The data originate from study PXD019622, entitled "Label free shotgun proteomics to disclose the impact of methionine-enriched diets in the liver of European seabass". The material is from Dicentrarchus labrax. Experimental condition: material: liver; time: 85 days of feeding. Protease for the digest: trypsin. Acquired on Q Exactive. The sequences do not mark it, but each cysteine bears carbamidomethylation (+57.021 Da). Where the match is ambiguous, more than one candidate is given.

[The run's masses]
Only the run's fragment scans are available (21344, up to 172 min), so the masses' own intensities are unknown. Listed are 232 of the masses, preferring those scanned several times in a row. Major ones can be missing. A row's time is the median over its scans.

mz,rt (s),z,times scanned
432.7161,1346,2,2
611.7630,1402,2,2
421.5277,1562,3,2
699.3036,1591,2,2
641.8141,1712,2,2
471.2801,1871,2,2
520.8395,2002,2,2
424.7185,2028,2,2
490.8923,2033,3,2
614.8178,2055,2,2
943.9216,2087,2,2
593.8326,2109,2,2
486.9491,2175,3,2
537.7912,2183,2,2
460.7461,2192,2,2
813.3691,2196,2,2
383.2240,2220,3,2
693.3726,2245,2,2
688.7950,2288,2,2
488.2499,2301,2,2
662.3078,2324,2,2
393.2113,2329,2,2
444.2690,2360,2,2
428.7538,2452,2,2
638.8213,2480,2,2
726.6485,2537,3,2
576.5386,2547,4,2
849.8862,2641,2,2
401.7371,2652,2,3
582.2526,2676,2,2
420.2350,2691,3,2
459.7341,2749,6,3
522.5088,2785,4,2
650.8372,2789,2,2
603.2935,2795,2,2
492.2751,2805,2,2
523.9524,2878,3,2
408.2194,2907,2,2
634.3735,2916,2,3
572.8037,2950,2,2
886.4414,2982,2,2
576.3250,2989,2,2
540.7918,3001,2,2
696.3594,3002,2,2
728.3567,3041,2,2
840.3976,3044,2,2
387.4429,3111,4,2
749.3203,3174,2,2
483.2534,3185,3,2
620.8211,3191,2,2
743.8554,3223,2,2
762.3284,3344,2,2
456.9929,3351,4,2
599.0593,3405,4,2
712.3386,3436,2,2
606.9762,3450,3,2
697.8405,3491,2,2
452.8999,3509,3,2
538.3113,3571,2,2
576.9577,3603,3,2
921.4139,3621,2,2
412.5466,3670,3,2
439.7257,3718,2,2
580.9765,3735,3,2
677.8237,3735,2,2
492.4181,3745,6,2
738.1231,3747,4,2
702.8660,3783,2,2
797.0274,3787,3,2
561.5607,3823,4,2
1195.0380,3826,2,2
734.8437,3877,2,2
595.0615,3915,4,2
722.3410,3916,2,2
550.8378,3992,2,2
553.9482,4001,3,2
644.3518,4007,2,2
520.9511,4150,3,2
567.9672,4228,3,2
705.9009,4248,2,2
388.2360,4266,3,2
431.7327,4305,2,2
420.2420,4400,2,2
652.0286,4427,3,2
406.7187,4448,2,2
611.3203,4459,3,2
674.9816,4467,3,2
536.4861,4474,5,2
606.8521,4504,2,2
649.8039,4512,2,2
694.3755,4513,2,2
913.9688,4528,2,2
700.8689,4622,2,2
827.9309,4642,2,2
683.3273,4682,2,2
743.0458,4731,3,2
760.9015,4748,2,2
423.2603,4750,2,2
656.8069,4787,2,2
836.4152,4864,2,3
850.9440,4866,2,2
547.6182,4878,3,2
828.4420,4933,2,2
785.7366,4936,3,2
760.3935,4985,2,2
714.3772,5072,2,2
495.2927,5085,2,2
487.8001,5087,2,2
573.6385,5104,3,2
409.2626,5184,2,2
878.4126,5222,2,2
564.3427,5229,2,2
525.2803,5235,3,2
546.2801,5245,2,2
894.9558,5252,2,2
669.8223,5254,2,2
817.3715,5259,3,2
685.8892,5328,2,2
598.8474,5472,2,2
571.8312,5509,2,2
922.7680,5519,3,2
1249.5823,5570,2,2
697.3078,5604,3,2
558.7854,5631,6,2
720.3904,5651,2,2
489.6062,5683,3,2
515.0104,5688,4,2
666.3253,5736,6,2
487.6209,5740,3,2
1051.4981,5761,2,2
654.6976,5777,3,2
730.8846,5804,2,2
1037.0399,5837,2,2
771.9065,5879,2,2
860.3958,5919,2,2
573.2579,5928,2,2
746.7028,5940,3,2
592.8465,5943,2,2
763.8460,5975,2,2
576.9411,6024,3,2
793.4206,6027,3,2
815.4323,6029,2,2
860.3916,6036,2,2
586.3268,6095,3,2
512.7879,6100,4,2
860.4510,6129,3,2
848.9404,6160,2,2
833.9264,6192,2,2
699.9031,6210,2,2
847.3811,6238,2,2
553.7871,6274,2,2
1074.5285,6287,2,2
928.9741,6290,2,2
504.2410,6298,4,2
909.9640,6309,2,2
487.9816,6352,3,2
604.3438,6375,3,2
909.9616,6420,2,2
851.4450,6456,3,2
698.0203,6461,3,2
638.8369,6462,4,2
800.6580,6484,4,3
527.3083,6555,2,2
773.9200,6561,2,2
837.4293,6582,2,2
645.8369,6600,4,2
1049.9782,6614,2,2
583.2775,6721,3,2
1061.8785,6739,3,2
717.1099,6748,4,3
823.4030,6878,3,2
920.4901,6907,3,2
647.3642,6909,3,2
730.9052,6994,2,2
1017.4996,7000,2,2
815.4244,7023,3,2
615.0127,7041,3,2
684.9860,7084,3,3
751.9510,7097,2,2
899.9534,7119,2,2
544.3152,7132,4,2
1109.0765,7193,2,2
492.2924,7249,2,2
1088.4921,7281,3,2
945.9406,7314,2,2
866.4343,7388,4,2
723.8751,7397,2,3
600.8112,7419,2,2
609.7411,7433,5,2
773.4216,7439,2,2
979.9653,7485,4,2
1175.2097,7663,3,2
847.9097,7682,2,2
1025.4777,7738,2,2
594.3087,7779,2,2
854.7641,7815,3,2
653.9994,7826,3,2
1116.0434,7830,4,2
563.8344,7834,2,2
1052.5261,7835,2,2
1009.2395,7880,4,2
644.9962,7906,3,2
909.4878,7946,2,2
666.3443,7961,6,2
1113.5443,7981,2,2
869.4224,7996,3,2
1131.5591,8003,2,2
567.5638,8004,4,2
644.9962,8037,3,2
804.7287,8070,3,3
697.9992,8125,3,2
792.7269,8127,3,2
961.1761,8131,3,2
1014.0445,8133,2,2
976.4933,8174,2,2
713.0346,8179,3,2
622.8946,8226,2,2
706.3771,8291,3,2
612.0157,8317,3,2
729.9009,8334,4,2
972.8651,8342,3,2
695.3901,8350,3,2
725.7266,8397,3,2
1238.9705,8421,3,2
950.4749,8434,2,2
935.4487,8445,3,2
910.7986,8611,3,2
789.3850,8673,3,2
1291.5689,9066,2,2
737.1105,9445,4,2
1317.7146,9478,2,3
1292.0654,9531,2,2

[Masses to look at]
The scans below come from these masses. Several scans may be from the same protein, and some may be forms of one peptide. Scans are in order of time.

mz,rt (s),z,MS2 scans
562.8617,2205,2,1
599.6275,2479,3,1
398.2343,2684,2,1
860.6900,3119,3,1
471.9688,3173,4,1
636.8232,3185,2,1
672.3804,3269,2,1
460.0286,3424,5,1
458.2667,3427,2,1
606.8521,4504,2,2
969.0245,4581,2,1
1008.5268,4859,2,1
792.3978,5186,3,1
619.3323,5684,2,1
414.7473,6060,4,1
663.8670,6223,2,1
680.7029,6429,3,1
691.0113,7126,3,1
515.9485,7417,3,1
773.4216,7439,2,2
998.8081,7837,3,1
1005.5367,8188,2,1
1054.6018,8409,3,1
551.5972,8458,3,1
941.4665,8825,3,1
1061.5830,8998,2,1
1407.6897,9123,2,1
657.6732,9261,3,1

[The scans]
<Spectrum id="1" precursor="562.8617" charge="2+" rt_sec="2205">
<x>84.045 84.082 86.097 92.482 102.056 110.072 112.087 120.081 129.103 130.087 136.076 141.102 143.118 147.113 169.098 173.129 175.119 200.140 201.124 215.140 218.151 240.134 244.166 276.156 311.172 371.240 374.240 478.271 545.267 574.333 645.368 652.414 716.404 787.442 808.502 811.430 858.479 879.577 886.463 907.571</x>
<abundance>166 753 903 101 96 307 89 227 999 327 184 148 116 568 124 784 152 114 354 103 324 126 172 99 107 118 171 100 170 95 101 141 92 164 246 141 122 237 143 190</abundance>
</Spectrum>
Matched peaks:
147.113,y1
218.151,y2
374.240,y4
215.140,b2
371.240,b3
652.414,b6
808.502,b8
907.571,b9
129.103,y1-H2O
130.087,y1-NH3
200.140,y2-H2O
201.124,y2-NH3
879.577,a9
84.082,K-NH3 immonium
86.097,L/I immonium
112.087,R-NH3 immonium
Top candidate: TLRPALVGVAK - 0.99

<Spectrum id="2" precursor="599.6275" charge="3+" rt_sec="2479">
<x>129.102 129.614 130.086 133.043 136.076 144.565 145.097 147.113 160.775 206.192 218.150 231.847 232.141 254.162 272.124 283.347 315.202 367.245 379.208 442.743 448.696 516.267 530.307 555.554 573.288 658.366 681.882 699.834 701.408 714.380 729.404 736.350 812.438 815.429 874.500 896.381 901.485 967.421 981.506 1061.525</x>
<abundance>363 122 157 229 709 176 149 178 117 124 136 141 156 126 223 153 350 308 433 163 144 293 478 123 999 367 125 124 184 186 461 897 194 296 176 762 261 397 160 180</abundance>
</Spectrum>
Matched peaks:
232.141,y2
379.208,y3
516.267,y4
573.288,y5
736.350,y6
896.381,y7
448.696,y7^2
967.421,y8
254.162,b2
367.245,b3
530.307,b4
658.366,b5
729.404,b6
901.485,b8
1061.525,b9
812.438,b7-H2O
701.408,a6
133.043,C(cam) immonium
136.076,Y immonium
Top candidate: RPIYQATACYGHFGR - 0.99

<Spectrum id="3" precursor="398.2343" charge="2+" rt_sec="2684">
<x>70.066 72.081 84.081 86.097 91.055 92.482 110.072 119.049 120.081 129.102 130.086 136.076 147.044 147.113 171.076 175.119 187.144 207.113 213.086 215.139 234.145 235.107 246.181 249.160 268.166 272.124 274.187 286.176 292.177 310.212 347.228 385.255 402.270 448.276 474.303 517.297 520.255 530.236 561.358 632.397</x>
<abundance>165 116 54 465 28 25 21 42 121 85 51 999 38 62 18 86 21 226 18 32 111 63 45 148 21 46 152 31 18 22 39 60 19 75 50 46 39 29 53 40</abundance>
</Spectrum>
Matched peaks:
147.113,y1
234.145,y2
347.228,y3
448.276,y4
561.358,y5
632.397,y6
235.107,b2
129.102,y1-H2O
130.086,y1-NH3
207.113,a2
187.144,int(IT-CO)
215.139,int(IT)
268.166,int(AIT-H2O)
286.176,int(AIT)
84.081,K-NH3 immonium
86.097,L/I immonium
136.076,Y immonium
Top candidate: YAITLSK - 0.98

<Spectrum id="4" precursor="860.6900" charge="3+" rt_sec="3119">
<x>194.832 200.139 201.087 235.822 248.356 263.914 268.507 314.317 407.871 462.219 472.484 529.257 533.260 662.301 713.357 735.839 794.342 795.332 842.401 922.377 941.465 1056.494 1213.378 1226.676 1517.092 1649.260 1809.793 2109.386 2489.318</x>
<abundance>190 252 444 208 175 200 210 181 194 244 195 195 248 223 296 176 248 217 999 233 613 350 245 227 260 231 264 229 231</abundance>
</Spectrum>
Matched peaks:
462.219,y4
533.260,y5
662.301,y6
922.377,y8
713.357,b6
842.401,b7
941.465,b8
1056.494,b9
200.139,int(AK)
201.087,int(AE)
Top candidate: LERENAEVDGDDDAEEMEAKAED - 0.90

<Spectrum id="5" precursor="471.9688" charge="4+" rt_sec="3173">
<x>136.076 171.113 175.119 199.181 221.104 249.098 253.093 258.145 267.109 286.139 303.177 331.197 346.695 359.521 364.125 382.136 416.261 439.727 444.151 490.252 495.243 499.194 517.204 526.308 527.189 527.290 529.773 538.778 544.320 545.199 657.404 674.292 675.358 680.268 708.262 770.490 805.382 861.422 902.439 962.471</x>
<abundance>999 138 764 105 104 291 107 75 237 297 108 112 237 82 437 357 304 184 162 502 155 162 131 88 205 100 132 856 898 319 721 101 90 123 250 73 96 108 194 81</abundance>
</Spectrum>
Matched peaks:
175.119,y1
346.695,y5^2
439.727,y7^2
490.252,y8^2
538.778,y9^2
359.521,y9^3
267.109,b2
382.136,b3
545.199,b4
708.262,b5
675.358,y5-NH3
861.422,y7-NH3
962.471,y8-NH3
529.773,y9-H2O^2
249.098,b2-H2O
364.125,b3-H2O
527.189,b4-H2O
517.204,a4
680.268,a5
253.093,int(HD)
136.076,Y immonium
Top candidate: EHDYYTPTGEFRVDR - 0.99

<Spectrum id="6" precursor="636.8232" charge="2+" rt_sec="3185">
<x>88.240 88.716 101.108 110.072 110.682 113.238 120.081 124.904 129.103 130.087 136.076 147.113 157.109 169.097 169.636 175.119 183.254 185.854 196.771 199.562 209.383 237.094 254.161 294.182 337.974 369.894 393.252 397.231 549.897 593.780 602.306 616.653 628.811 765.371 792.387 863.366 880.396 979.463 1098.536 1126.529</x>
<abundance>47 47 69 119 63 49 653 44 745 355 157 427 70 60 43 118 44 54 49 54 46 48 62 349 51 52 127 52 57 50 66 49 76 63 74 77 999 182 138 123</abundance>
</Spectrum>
Matched peaks:
147.113,y1
294.182,y2
393.252,y3
254.161,b2
602.306,b6
765.371,b7
880.396,b8
979.463,b9
1126.529,b10
129.103,y1-H2O
130.087,y1-NH3
1098.536,y10-H2O
863.366,b8-NH3
101.108,K immonium
120.081,F immonium
136.076,Y immonium
Top candidate: RPGYGAYDVFK - 0.99

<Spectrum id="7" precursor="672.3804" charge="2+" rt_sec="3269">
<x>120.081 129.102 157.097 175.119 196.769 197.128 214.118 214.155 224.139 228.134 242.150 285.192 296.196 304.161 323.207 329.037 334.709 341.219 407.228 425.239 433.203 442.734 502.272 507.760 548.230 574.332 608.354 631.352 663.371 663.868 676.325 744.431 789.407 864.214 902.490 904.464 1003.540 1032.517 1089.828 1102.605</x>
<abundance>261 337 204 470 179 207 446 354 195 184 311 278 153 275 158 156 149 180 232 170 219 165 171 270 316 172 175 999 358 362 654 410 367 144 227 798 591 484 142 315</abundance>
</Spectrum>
Matched peaks:
175.119,y1
304.161,y2
433.203,y3
548.230,y4
676.325,y5
789.407,y6
902.490,y7
1003.540,y8
502.272,y8^2
1102.605,y9
608.354,y10^2
242.150,b2
341.219,b3
224.139,b2-H2O
323.207,b3-H2O
425.239,b4-NH3
214.155,a2
663.371,prec-H2O^2
663.868,prec-NH3^2
Top candidate: QLVTLLKDEER - 0.99

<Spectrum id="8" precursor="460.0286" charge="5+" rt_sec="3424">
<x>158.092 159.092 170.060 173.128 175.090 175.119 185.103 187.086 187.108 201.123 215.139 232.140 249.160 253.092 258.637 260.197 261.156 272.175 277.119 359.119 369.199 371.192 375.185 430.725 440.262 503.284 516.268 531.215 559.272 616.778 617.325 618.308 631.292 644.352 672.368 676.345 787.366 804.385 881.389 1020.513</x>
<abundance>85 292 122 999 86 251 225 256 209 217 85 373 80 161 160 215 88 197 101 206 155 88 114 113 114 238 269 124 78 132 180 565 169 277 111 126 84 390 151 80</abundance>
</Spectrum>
Matched peaks:
175.119,y1
232.140,y2
369.199,y3
185.103,y3^2
516.268,y4
258.637,y4^2
631.292,y5
881.389,y7
616.778,y10^2
787.366,y13^2
201.123,b2
158.092,y1-NH3
173.128,a2
187.108,int(VS)
253.092,int(DH)
371.192,int(IAAD)
Top candidate: SIAADHKDLIHDVSYDFHGR - 0.90

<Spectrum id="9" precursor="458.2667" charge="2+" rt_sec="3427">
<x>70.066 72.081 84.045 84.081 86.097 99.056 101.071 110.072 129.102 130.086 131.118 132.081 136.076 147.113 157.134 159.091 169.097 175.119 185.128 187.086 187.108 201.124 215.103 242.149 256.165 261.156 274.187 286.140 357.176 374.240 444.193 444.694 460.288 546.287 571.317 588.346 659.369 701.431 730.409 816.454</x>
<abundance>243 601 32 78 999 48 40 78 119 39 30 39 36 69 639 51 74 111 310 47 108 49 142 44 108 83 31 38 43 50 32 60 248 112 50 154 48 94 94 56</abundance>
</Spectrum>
Matched peaks:
175.119,y1
274.187,y2
460.288,y4
588.346,y5
701.431,y6
816.454,y7
215.103,b2
571.317,y5-NH3
187.108,a2
242.149,int(LQ)
357.176,int(DLQ)
72.081,V immonium
84.045,Q-NH3 immonium
86.097,L/I immonium
101.071,Q immonium
Top candidate: VDLQSVVR - 0.99

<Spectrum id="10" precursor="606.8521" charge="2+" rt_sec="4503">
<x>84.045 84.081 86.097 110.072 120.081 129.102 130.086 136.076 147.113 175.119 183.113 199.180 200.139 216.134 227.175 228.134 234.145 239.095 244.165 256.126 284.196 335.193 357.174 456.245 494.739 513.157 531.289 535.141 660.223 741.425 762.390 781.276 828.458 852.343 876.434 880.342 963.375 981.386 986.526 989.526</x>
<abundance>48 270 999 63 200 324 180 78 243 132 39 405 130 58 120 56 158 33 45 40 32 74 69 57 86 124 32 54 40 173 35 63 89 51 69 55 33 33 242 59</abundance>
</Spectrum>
Matched peaks:
175.119,y1
531.289,y4
741.425,y6
828.458,y7
986.526,y9
227.175,b2
284.196,b3
199.180,a2
357.174,int(QID)
84.045,Q-NH3 immonium
86.097,L/I immonium
Top candidate: ILGTSPLQIDR - 0.99

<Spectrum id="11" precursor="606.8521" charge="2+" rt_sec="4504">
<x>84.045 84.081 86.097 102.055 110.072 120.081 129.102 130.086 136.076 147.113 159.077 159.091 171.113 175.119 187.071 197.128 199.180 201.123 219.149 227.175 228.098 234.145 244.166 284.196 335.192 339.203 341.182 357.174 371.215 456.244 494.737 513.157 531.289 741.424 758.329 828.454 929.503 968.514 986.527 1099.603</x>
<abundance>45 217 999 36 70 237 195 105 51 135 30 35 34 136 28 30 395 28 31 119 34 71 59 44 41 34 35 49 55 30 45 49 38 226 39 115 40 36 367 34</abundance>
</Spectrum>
Same precursor as scan 10 and at about the same time. Shared peaks include scan 10's b2, b3, y1, y4, y6, y7 and y9.
Matched peaks:
175.119,y1
531.289,y4
741.424,y6
371.215,y6^2
828.454,y7
929.503,y8
986.527,y9
1099.603,y10
227.175,b2
284.196,b3
968.514,y9-H2O
199.180,a2
159.077,int(GT)
171.113,int(LG)
339.203,int(PLQ)
357.174,int(QID)
84.045,Q-NH3 immonium
86.097,L/I immonium
Top candidate: ILGTSPLQIDR - 0.99

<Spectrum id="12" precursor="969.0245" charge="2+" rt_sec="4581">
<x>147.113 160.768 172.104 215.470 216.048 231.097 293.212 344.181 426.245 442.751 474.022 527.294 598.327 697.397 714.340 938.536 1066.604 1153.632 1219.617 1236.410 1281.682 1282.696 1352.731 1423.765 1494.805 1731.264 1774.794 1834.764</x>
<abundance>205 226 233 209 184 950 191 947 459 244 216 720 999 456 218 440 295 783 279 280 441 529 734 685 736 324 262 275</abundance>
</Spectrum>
Matched peaks:
426.245,y4
527.294,y5
598.327,y6
697.397,y7
938.536,y9
1066.604,y10
1153.632,y11
1281.682,y12
1352.731,y13
1423.765,y14
1494.805,y15
231.097,b2
344.181,b3
1282.696,y12 M+1
Top candidate: TELVAAAQSQQLVATGPPR - 0.99

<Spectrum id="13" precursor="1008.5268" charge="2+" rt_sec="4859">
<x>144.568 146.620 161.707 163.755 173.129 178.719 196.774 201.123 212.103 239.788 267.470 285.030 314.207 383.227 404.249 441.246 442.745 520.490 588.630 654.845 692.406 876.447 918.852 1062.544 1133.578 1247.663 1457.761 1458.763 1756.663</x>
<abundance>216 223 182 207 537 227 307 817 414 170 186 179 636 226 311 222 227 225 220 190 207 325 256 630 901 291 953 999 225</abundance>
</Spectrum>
Matched peaks:
404.249,y4
876.447,y8
1062.544,y10
1133.578,y11
1457.761,y14
201.123,b2
314.207,b3
173.129,a2
212.103,int(NP)
1458.763,y14 M+1
Top candidate: TVLMNPNIASVQTNEVGTK - 0.90

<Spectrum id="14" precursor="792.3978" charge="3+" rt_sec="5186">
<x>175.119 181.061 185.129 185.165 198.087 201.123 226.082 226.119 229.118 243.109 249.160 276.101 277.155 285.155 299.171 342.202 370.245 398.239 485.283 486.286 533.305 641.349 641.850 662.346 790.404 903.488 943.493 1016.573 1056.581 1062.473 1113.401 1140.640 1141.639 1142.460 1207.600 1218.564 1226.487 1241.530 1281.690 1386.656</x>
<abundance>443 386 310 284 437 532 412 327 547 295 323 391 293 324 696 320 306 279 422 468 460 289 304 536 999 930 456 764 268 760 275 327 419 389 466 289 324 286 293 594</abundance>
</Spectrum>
Matched peaks:
1062.473,y9
1218.564,y11
1386.656,y13
185.129,b2
299.171,b3
398.239,b4
370.245,a4
Top candidate: IANVLYVESPAGVGYSYSDDKK - 0.90

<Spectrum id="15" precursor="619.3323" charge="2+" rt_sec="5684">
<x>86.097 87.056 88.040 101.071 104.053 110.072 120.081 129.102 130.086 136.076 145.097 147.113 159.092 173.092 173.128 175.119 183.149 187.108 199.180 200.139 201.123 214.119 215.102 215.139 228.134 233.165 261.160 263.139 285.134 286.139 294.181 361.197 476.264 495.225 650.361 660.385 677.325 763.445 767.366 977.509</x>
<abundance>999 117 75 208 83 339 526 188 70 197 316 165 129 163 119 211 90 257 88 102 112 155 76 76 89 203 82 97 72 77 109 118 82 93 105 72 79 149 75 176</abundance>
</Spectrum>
Matched peaks:
147.113,y1
294.181,y2
476.264,y8^2
173.092,b2
129.102,y1-H2O
130.086,y1-NH3
145.097,a2
87.056,N immonium
120.081,F immonium
159.092,W immonium
Top candidate: TANSSWVVVFK - 0.90

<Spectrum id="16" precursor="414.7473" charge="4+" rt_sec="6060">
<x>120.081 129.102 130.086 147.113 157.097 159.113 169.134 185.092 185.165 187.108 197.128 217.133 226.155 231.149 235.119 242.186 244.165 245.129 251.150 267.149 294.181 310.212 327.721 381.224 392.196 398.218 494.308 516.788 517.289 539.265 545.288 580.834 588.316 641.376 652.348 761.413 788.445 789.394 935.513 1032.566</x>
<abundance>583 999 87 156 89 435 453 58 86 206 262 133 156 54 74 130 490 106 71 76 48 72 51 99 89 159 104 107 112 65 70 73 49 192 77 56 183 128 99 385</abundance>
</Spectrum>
Matched peaks:
147.113,y1
244.165,y2
381.224,y3
494.308,y4
641.376,y5
788.445,y6
935.513,y7
1032.566,y8
516.788,y8^2
580.834,y9^2
187.108,b2
129.102,y1-H2O
130.086,y1-NH3
226.155,y2-H2O
159.113,a2
157.097,int(SP-CO)
169.134,int(PV-CO)
185.092,int(SP)
197.128,int(PV)
217.133,int(PF-CO)
235.119,int(HP)
242.186,int(LK)
245.129,int(PF)
251.150,int(LH)
310.212,int(PVL)
392.196,int(PFF)
398.218,int(FLH)
539.265,int(PFFF)
545.288,int(FFLH)
652.348,int(PFFFL)
120.081,F immonium
517.289,y8^2 M+1
Top candidate: VSPVLKPFFFLHPK - 0.99

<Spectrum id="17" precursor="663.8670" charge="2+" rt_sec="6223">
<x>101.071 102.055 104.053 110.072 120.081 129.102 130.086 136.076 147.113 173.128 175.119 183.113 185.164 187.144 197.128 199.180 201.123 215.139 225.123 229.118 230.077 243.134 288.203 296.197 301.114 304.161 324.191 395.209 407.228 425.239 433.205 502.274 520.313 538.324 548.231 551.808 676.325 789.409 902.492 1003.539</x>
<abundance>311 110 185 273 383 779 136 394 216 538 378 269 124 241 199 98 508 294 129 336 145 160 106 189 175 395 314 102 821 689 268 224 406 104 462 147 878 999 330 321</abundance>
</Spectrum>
Compared with scan 7, the neutral mass is about 17.03 Da lighter. Shared peaks include scan 7's y2, y3, y4, y5, y6, y7, y8 and y8^2. Moved by the same mass: that scan's b2 to 225.123, b3 to 324.191.
Matched peaks:
175.119,y1
304.161,y2
433.205,y3
548.231,y4
676.325,y5
789.409,y6
395.209,y6^2
902.492,y7
1003.539,y8
502.274,y8^2
551.808,y9^2
225.123,b2
324.191,b3
425.239,b4
538.324,b5
407.228,b4-H2O
520.313,b5-H2O
197.128,a2
296.197,a3
173.128,int(VT-CO)
183.113,int(VT-H2O)
187.144,int(TL-CO)
201.123,int(VT)
215.139,int(TL)
101.071,Q immonium
102.055,E immonium
Top candidate: (pyro)-QLVTLLKDEER - 0.99

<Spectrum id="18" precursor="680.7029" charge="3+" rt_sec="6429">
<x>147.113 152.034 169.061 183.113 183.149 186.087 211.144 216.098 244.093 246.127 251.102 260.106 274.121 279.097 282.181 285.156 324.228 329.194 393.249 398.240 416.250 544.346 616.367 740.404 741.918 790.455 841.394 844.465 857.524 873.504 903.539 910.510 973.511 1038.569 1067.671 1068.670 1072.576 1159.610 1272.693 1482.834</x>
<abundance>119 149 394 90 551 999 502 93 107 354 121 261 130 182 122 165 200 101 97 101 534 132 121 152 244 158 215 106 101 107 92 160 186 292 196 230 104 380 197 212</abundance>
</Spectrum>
Matched peaks:
147.113,y1
416.250,y4
544.346,y5
844.465,y7
973.511,y8
1072.576,y9
1159.610,y10
1272.693,y11
1482.834,y13
741.918,y13^2
186.087,b2
285.156,b3
398.240,y4-H2O
169.061,b2-NH3
183.149,int(LP-CO)
211.144,int(LP)
216.098,int(EN-CO)
244.093,int(EN)
246.127,int(CL-CO)
260.106,int(VC)
274.121,int(CL)
324.228,int(LPI)
Top candidate: GQVCLPIISVENWKPATK - 0.99

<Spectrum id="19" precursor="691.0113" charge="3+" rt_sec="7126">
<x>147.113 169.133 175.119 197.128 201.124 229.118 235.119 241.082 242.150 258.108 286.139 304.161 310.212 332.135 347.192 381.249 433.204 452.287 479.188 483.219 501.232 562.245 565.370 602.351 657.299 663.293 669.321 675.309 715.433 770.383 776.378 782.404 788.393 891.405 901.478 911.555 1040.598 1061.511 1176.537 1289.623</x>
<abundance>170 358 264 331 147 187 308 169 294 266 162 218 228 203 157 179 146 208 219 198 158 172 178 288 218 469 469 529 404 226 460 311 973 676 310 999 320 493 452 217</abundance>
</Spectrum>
Matched peaks:
175.119,y1
304.161,y2
433.204,y3
562.245,y4
663.293,y5
776.378,y6
891.405,y7
1061.511,y9
1176.537,y10
1289.623,y11
501.232,b5
669.321,b7
782.404,b8
483.219,b5-H2O
286.139,int(LDG)
Top candidate: QAVSDPAILDGLDLTEEER - 0.99
Another precursor seems to contribute: HPDEPVLLQEPVIAALAEK (3+, m/z 690.38): y1 147.113, b2 235.119, y3 347.192, b4 479.188, y6 602.351, b6 675.309, y7 715.433, b7 788.393, b8 901.478, y9 911.555, y10 1040.598

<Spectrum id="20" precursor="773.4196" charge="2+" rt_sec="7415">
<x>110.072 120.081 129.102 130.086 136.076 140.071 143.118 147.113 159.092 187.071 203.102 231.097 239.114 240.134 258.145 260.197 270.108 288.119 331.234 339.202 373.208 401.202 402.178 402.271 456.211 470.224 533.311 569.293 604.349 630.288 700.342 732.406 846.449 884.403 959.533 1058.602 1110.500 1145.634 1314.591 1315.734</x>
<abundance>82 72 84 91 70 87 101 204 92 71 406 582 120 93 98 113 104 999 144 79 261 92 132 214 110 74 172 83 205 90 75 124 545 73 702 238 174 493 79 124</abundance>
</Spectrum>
Matched peaks:
147.113,y1
260.197,y2
331.234,y3
402.271,y4
533.311,y5
604.349,y6
732.406,y7
846.449,y8
959.533,y9
1058.602,y10
1145.634,y11
1315.734,y13
231.097,b2
288.119,b3
401.202,b4
129.102,y1-H2O
130.086,y1-NH3
270.108,b3-H2O
470.224,b5-H2O
569.293,b6-H2O
203.102,a2
373.208,a4
187.071,int(EG)
240.134,int(GLS-H2O)
258.145,int(GLS)
Top candidate: TEGLSVLNQAMAAIK - 0.99
Another precursor seems to contribute: THYVEMGSGPPVLLCHGFPESWYSWR (4+, m/z 773.86): b2 239.114, b3 402.178, b5 630.288, y6 884.403, y8 1110.500, y10 1314.591

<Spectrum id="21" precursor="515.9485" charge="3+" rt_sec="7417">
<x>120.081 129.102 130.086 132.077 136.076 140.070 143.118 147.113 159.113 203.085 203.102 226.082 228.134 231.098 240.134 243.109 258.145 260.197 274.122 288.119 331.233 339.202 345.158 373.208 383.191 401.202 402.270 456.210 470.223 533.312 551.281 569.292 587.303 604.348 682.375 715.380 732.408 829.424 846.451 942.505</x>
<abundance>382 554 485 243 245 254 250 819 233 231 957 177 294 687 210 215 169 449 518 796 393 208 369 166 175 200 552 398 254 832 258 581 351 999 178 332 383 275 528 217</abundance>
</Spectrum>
Same neutral mass as scan 20, in a different charge state and at about the same time. The peaks in common include that scan's y1, y2, y3, y4, y5, y6, y7 and y8.
Matched peaks:
147.113,y1
260.197,y2
331.233,y3
402.270,y4
533.312,y5
604.348,y6
732.408,y7
846.451,y8
231.098,b2
288.119,b3
401.202,b4
587.303,b6
129.102,y1-H2O
130.086,y1-NH3
715.380,y7-NH3
829.424,y8-NH3
383.191,b4-H2O
470.223,b5-H2O
569.292,b6-H2O
682.375,b7-H2O
203.102,a2
373.208,a4
203.085,int(AM)
228.134,int(LN)
240.134,int(GLS-H2O)
243.109,int(NQ)
258.145,int(GLS)
274.122,int(AMA)
345.158,int(AMAA)
Top candidate: TEGLSVLNQAMAAIK - 0.99

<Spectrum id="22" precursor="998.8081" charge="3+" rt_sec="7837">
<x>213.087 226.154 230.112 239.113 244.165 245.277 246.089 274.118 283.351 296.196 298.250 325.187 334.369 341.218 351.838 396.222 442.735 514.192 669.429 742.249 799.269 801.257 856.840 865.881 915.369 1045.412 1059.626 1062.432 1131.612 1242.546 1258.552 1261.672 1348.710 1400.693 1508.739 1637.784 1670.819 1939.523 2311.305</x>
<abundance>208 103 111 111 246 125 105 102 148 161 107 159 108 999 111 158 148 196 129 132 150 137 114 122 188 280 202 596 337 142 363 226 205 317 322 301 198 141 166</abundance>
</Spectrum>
Matched peaks:
244.165,y2
341.218,y3
669.429,y6
1059.626,y10
1261.672,y12
1348.710,y13
1508.739,y14
1637.784,y15
915.369,b8
1062.432,b9
1258.552,b11
226.154,y2-H2O
1045.412,b9-NH3
213.087,int(PD)
246.089,int(NM)
296.196,int(PVV)
514.192,int(PDWD)
Top candidate: VPDWDNMGFPVVECSSDGSFVLSKPPK - 0.90

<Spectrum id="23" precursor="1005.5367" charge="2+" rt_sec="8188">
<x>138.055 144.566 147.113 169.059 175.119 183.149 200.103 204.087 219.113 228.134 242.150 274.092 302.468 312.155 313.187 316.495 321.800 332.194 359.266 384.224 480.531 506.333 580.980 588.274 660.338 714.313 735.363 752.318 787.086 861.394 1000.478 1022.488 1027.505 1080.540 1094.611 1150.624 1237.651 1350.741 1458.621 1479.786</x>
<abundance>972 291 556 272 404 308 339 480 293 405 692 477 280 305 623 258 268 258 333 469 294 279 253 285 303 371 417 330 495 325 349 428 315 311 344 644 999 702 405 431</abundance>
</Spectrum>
Matched peaks:
147.113,y1
359.266,y3
506.333,y4
1150.624,y10
1237.651,y11
1350.741,y12
1479.786,y13
313.187,b3
384.224,b4
660.338,b6
588.274,int(PFNTQ)
Top candidate: IAQAFEISGPFNTQFLVK - 0.99

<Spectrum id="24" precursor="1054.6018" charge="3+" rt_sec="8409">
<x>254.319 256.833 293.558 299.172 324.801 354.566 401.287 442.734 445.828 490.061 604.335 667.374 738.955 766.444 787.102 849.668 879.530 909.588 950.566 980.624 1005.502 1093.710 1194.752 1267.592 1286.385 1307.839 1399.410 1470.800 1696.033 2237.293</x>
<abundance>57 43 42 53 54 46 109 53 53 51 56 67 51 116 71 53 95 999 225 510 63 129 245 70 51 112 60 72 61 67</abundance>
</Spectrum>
Matched peaks:
401.287,y3
909.588,y8
980.624,y9
1093.710,y10
1194.752,y11
1307.839,y12
667.374,b6
766.444,b7
879.530,b8
950.566,b9
299.172,int(AQV)
Top candidate: KPEIAQVIAPYSATGAEQLTLAPGQLILIR - 0.90

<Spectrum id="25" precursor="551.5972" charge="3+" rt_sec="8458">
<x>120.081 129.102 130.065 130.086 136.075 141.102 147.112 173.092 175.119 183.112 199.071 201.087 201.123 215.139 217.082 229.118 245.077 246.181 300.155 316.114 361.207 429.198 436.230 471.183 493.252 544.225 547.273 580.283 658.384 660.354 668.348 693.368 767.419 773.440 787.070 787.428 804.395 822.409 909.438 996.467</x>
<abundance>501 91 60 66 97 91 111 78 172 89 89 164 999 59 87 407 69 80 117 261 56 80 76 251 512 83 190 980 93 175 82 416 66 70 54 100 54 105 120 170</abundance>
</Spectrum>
Matched peaks:
175.119,y1
436.230,y3
493.252,y4
580.283,y5
693.368,y6
822.409,y7
909.438,y8
996.467,y9
229.118,b2
300.155,b3
429.198,b4
544.225,b5
804.395,y7-H2O
201.123,a2
173.092,int(AE-CO)
199.071,int(SE-H2O)
201.087,int(AE)
217.082,int(SE)
245.077,int(ED)
316.114,int(AED)
120.081,F immonium
Top candidate: DLAEDLSSELSGNFR - 0.99

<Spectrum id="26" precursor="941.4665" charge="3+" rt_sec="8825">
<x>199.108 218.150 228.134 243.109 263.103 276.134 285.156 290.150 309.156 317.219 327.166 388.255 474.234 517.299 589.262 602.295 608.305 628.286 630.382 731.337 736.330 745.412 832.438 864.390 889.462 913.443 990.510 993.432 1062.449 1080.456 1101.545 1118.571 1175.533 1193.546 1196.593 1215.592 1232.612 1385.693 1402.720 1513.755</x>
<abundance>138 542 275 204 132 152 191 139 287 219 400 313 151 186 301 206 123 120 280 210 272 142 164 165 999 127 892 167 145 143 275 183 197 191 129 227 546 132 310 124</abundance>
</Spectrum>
Matched peaks:
218.150,y2
317.219,y3
388.255,y4
517.299,y5
630.382,y6
745.412,y7
832.438,y8
889.462,y9
990.510,y10
1118.571,y11
1232.612,y12
1402.720,y14
263.103,b2
589.262,b5
736.330,b6
864.390,b7
993.432,b8
1080.456,b9
1193.546,b10
1101.545,y11-NH3
1215.592,y12-NH3
1385.693,y14-NH3
1513.755,y15-NH3
1062.449,b9-H2O
1175.533,b10-H2O
199.108,int(PT)
228.134,int(VQ)
243.109,int(NQ)
276.134,int(QF)
285.156,int(VQG)
309.156,int(PTQ-H2O)
327.166,int(PTQ)
474.234,int(PTQF)
602.295,int(PTQFQ)
731.337,int(PTQFQE)
Top candidate: FDPTQFQESIVQGLNQTGSDLEAVAK - 0.99

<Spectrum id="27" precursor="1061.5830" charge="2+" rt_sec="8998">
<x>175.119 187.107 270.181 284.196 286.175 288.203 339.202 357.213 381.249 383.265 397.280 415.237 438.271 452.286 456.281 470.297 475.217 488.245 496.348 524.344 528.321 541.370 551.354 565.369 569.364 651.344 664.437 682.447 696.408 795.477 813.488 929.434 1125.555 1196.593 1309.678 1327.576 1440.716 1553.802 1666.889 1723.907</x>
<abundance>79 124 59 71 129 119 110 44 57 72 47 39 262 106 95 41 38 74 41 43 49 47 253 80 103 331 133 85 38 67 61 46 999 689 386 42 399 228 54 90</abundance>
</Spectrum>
Matched peaks:
175.119,y1
288.203,y2
651.344,y5
929.434,y7
1125.555,y9
1196.593,y10
1309.678,y11
1440.716,y12
1553.802,y13
1666.889,y14
1723.907,y15
187.107,b2
286.175,b3
456.281,b5
569.364,b6
682.447,b7
813.488,b8
381.249,b4-H2O
438.271,b5-H2O
551.354,b6-H2O
664.437,b7-H2O
795.477,b8-H2O
541.370,a6
270.181,int(VLG)
284.196,int(LGL)
383.265,int(VLGL)
397.280,int(LGLL)
415.237,int(GLLM)
475.217,int(PVYD)
Top candidate: SVVLGLLMLAPVYDAYELR - 0.99

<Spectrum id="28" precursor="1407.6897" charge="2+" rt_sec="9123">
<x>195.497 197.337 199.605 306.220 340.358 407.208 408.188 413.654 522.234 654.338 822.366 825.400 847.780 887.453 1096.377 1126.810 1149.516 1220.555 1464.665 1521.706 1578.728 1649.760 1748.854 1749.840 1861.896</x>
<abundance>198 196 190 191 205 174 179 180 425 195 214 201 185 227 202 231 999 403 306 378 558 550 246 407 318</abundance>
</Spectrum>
Matched peaks:
407.208,y3
522.234,y4
1149.516,y11
1220.555,y12
1464.665,y14
1521.706,y15
1578.728,y16
1649.760,y17
825.400,y17^2
1748.854,y18
1861.896,y19
822.366,b7-H2O
Top candidate: YAETLFDILVAGGMLAPGGTLSDDMTR - 0.90

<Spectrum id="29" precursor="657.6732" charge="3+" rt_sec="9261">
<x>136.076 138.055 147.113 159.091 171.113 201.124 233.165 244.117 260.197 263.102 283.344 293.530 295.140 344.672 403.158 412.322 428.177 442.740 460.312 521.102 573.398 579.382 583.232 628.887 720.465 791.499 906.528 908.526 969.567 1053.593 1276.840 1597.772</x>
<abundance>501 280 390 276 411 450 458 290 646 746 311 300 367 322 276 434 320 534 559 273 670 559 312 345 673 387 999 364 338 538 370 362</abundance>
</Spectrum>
Matched peaks:
147.113,y1
260.197,y2
460.312,y4
573.398,y5
720.465,y6
791.499,y7
906.528,y8
1053.593,y9
428.177,b5
295.140,b4-H2O
Top candidate: GGPTDTEFLFDAFISLIK - 0.99

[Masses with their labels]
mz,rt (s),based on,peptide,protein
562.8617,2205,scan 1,TLRPALVGVAK,grpel1
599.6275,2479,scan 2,RPIYQATACYGHFGR,S-adenosylmethionine synthase (A0A8C4HQQ8)
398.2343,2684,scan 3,YAITLSK,epn1a
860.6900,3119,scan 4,LERENAEVDGDDDAEEMEAKAED,eif2s1b
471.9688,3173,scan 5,EHDYYTPTGEFRVDR,stt3a
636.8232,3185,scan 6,RPGYGAYDVFK,eif2s1b
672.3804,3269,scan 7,QLVTLLKDEER,epn1a
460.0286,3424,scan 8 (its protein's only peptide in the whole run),SIAADHKDLIHDVSYDFHGR,seh1l (rests on one peptide)
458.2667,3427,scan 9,VDLQSVVR,S-adenosylmethionine synthase (A0A8C4HQQ8)
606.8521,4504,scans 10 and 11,ILGTSPLQIDR,cps1
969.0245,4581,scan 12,TELVAAAQSQQLVATGPPR,snrnp40
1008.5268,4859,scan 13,TVLMNPNIASVQTNEVGTK,cps1
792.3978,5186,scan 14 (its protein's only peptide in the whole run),IANVLYVESPAGVGYSYSDDKK,Carboxypeptidase (A0A8C4EZM3) (rests on one peptide)
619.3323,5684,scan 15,TANSSWVVVFK,si:ch211-200p22.4
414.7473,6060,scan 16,VSPVLKPFFFLHPK,lratb.1
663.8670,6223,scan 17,(pyro)-QLVTLLKDEER,epn1a
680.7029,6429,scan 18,GQVCLPIISVENWKPATK,E2 ubiquitin-conjugating enzyme (A0A8C4E804)
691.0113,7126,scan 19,QAVSDPAILDGLDLTEEER,eif2s1b
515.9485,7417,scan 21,TEGLSVLNQAMAAIK,eif2s1b
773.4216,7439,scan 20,TEGLSVLNQAMAAIK,eif2s1b
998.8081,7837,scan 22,VPDWDNMGFPVVECSSDGSFVLSKPPK,lratb.1
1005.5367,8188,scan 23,IAQAFEISGPFNTQFLVK,cps1
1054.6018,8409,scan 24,KPEIAQVIAPYSATGAEQLTLAPGQLILIR,itsn1
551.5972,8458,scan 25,DLAEDLSSELSGNFR,anxa4
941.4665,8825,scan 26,FDPTQFQESIVQGLNQTGSDLEAVAK,W2 domain-containing protein (A0A8P4GCZ6)
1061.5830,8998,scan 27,SVVLGLLMLAPVYDAYELR,anxa4
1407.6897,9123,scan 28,YAETLFDILVAGGMLAPGGTLSDDMTR,W2 domain-containing protein (A0A8P4GCZ6)
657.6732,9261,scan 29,GGPTDTEFLFDAFISLIK,cps1

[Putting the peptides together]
- Scans 2 and 9: 2 peptides of S-adenosylmethionine synthase (A0A8C4HQQ8). These scans cover residues 79-86 and 370-384 of its 397 residues.
- Scans 3, 7 and 17: 2 peptides of Epsin 1a (epn1a, A0A8P4KFS4). These scans cover residues 129-139 and 228-234 of its 658 residues.
- Scans 4, 6, 19, 20 and 21: 4 peptides of Eukaryotic translation initiation factor 2 subunit 1 (eif2s1b, A0A8C4IF41). These scans cover residues 144-173, 245-259 and 293-315 of its 315 residues.
- Scans 10, 11, 13, 23 and 29: 4 peptides of Carbamoyl-phosphate synthase [ammonia], mitochondrial (cps1, A0A8C4GJF9). These scans cover residues 407-424, 484-502, 1100-1110 and 1251-1268 of its 1526 residues.
- Scans 16 and 22: 2 peptides of Uncharacterized protein (lratb.1, A0A8P4G4U9). These scans cover residues 266-292 and 473-486 of its 648 residues.
- Scans 25 and 27: 2 peptides of Annexin (anxa4, A0A8P4KQ98). These scans cover residues 65-98 of its 320 residues.
- Scans 26 and 28: 2 peptides of W2 domain-containing protein (A0A8P4GCZ6). These scans cover residues 104-129 and 143-169 of its 500 residues.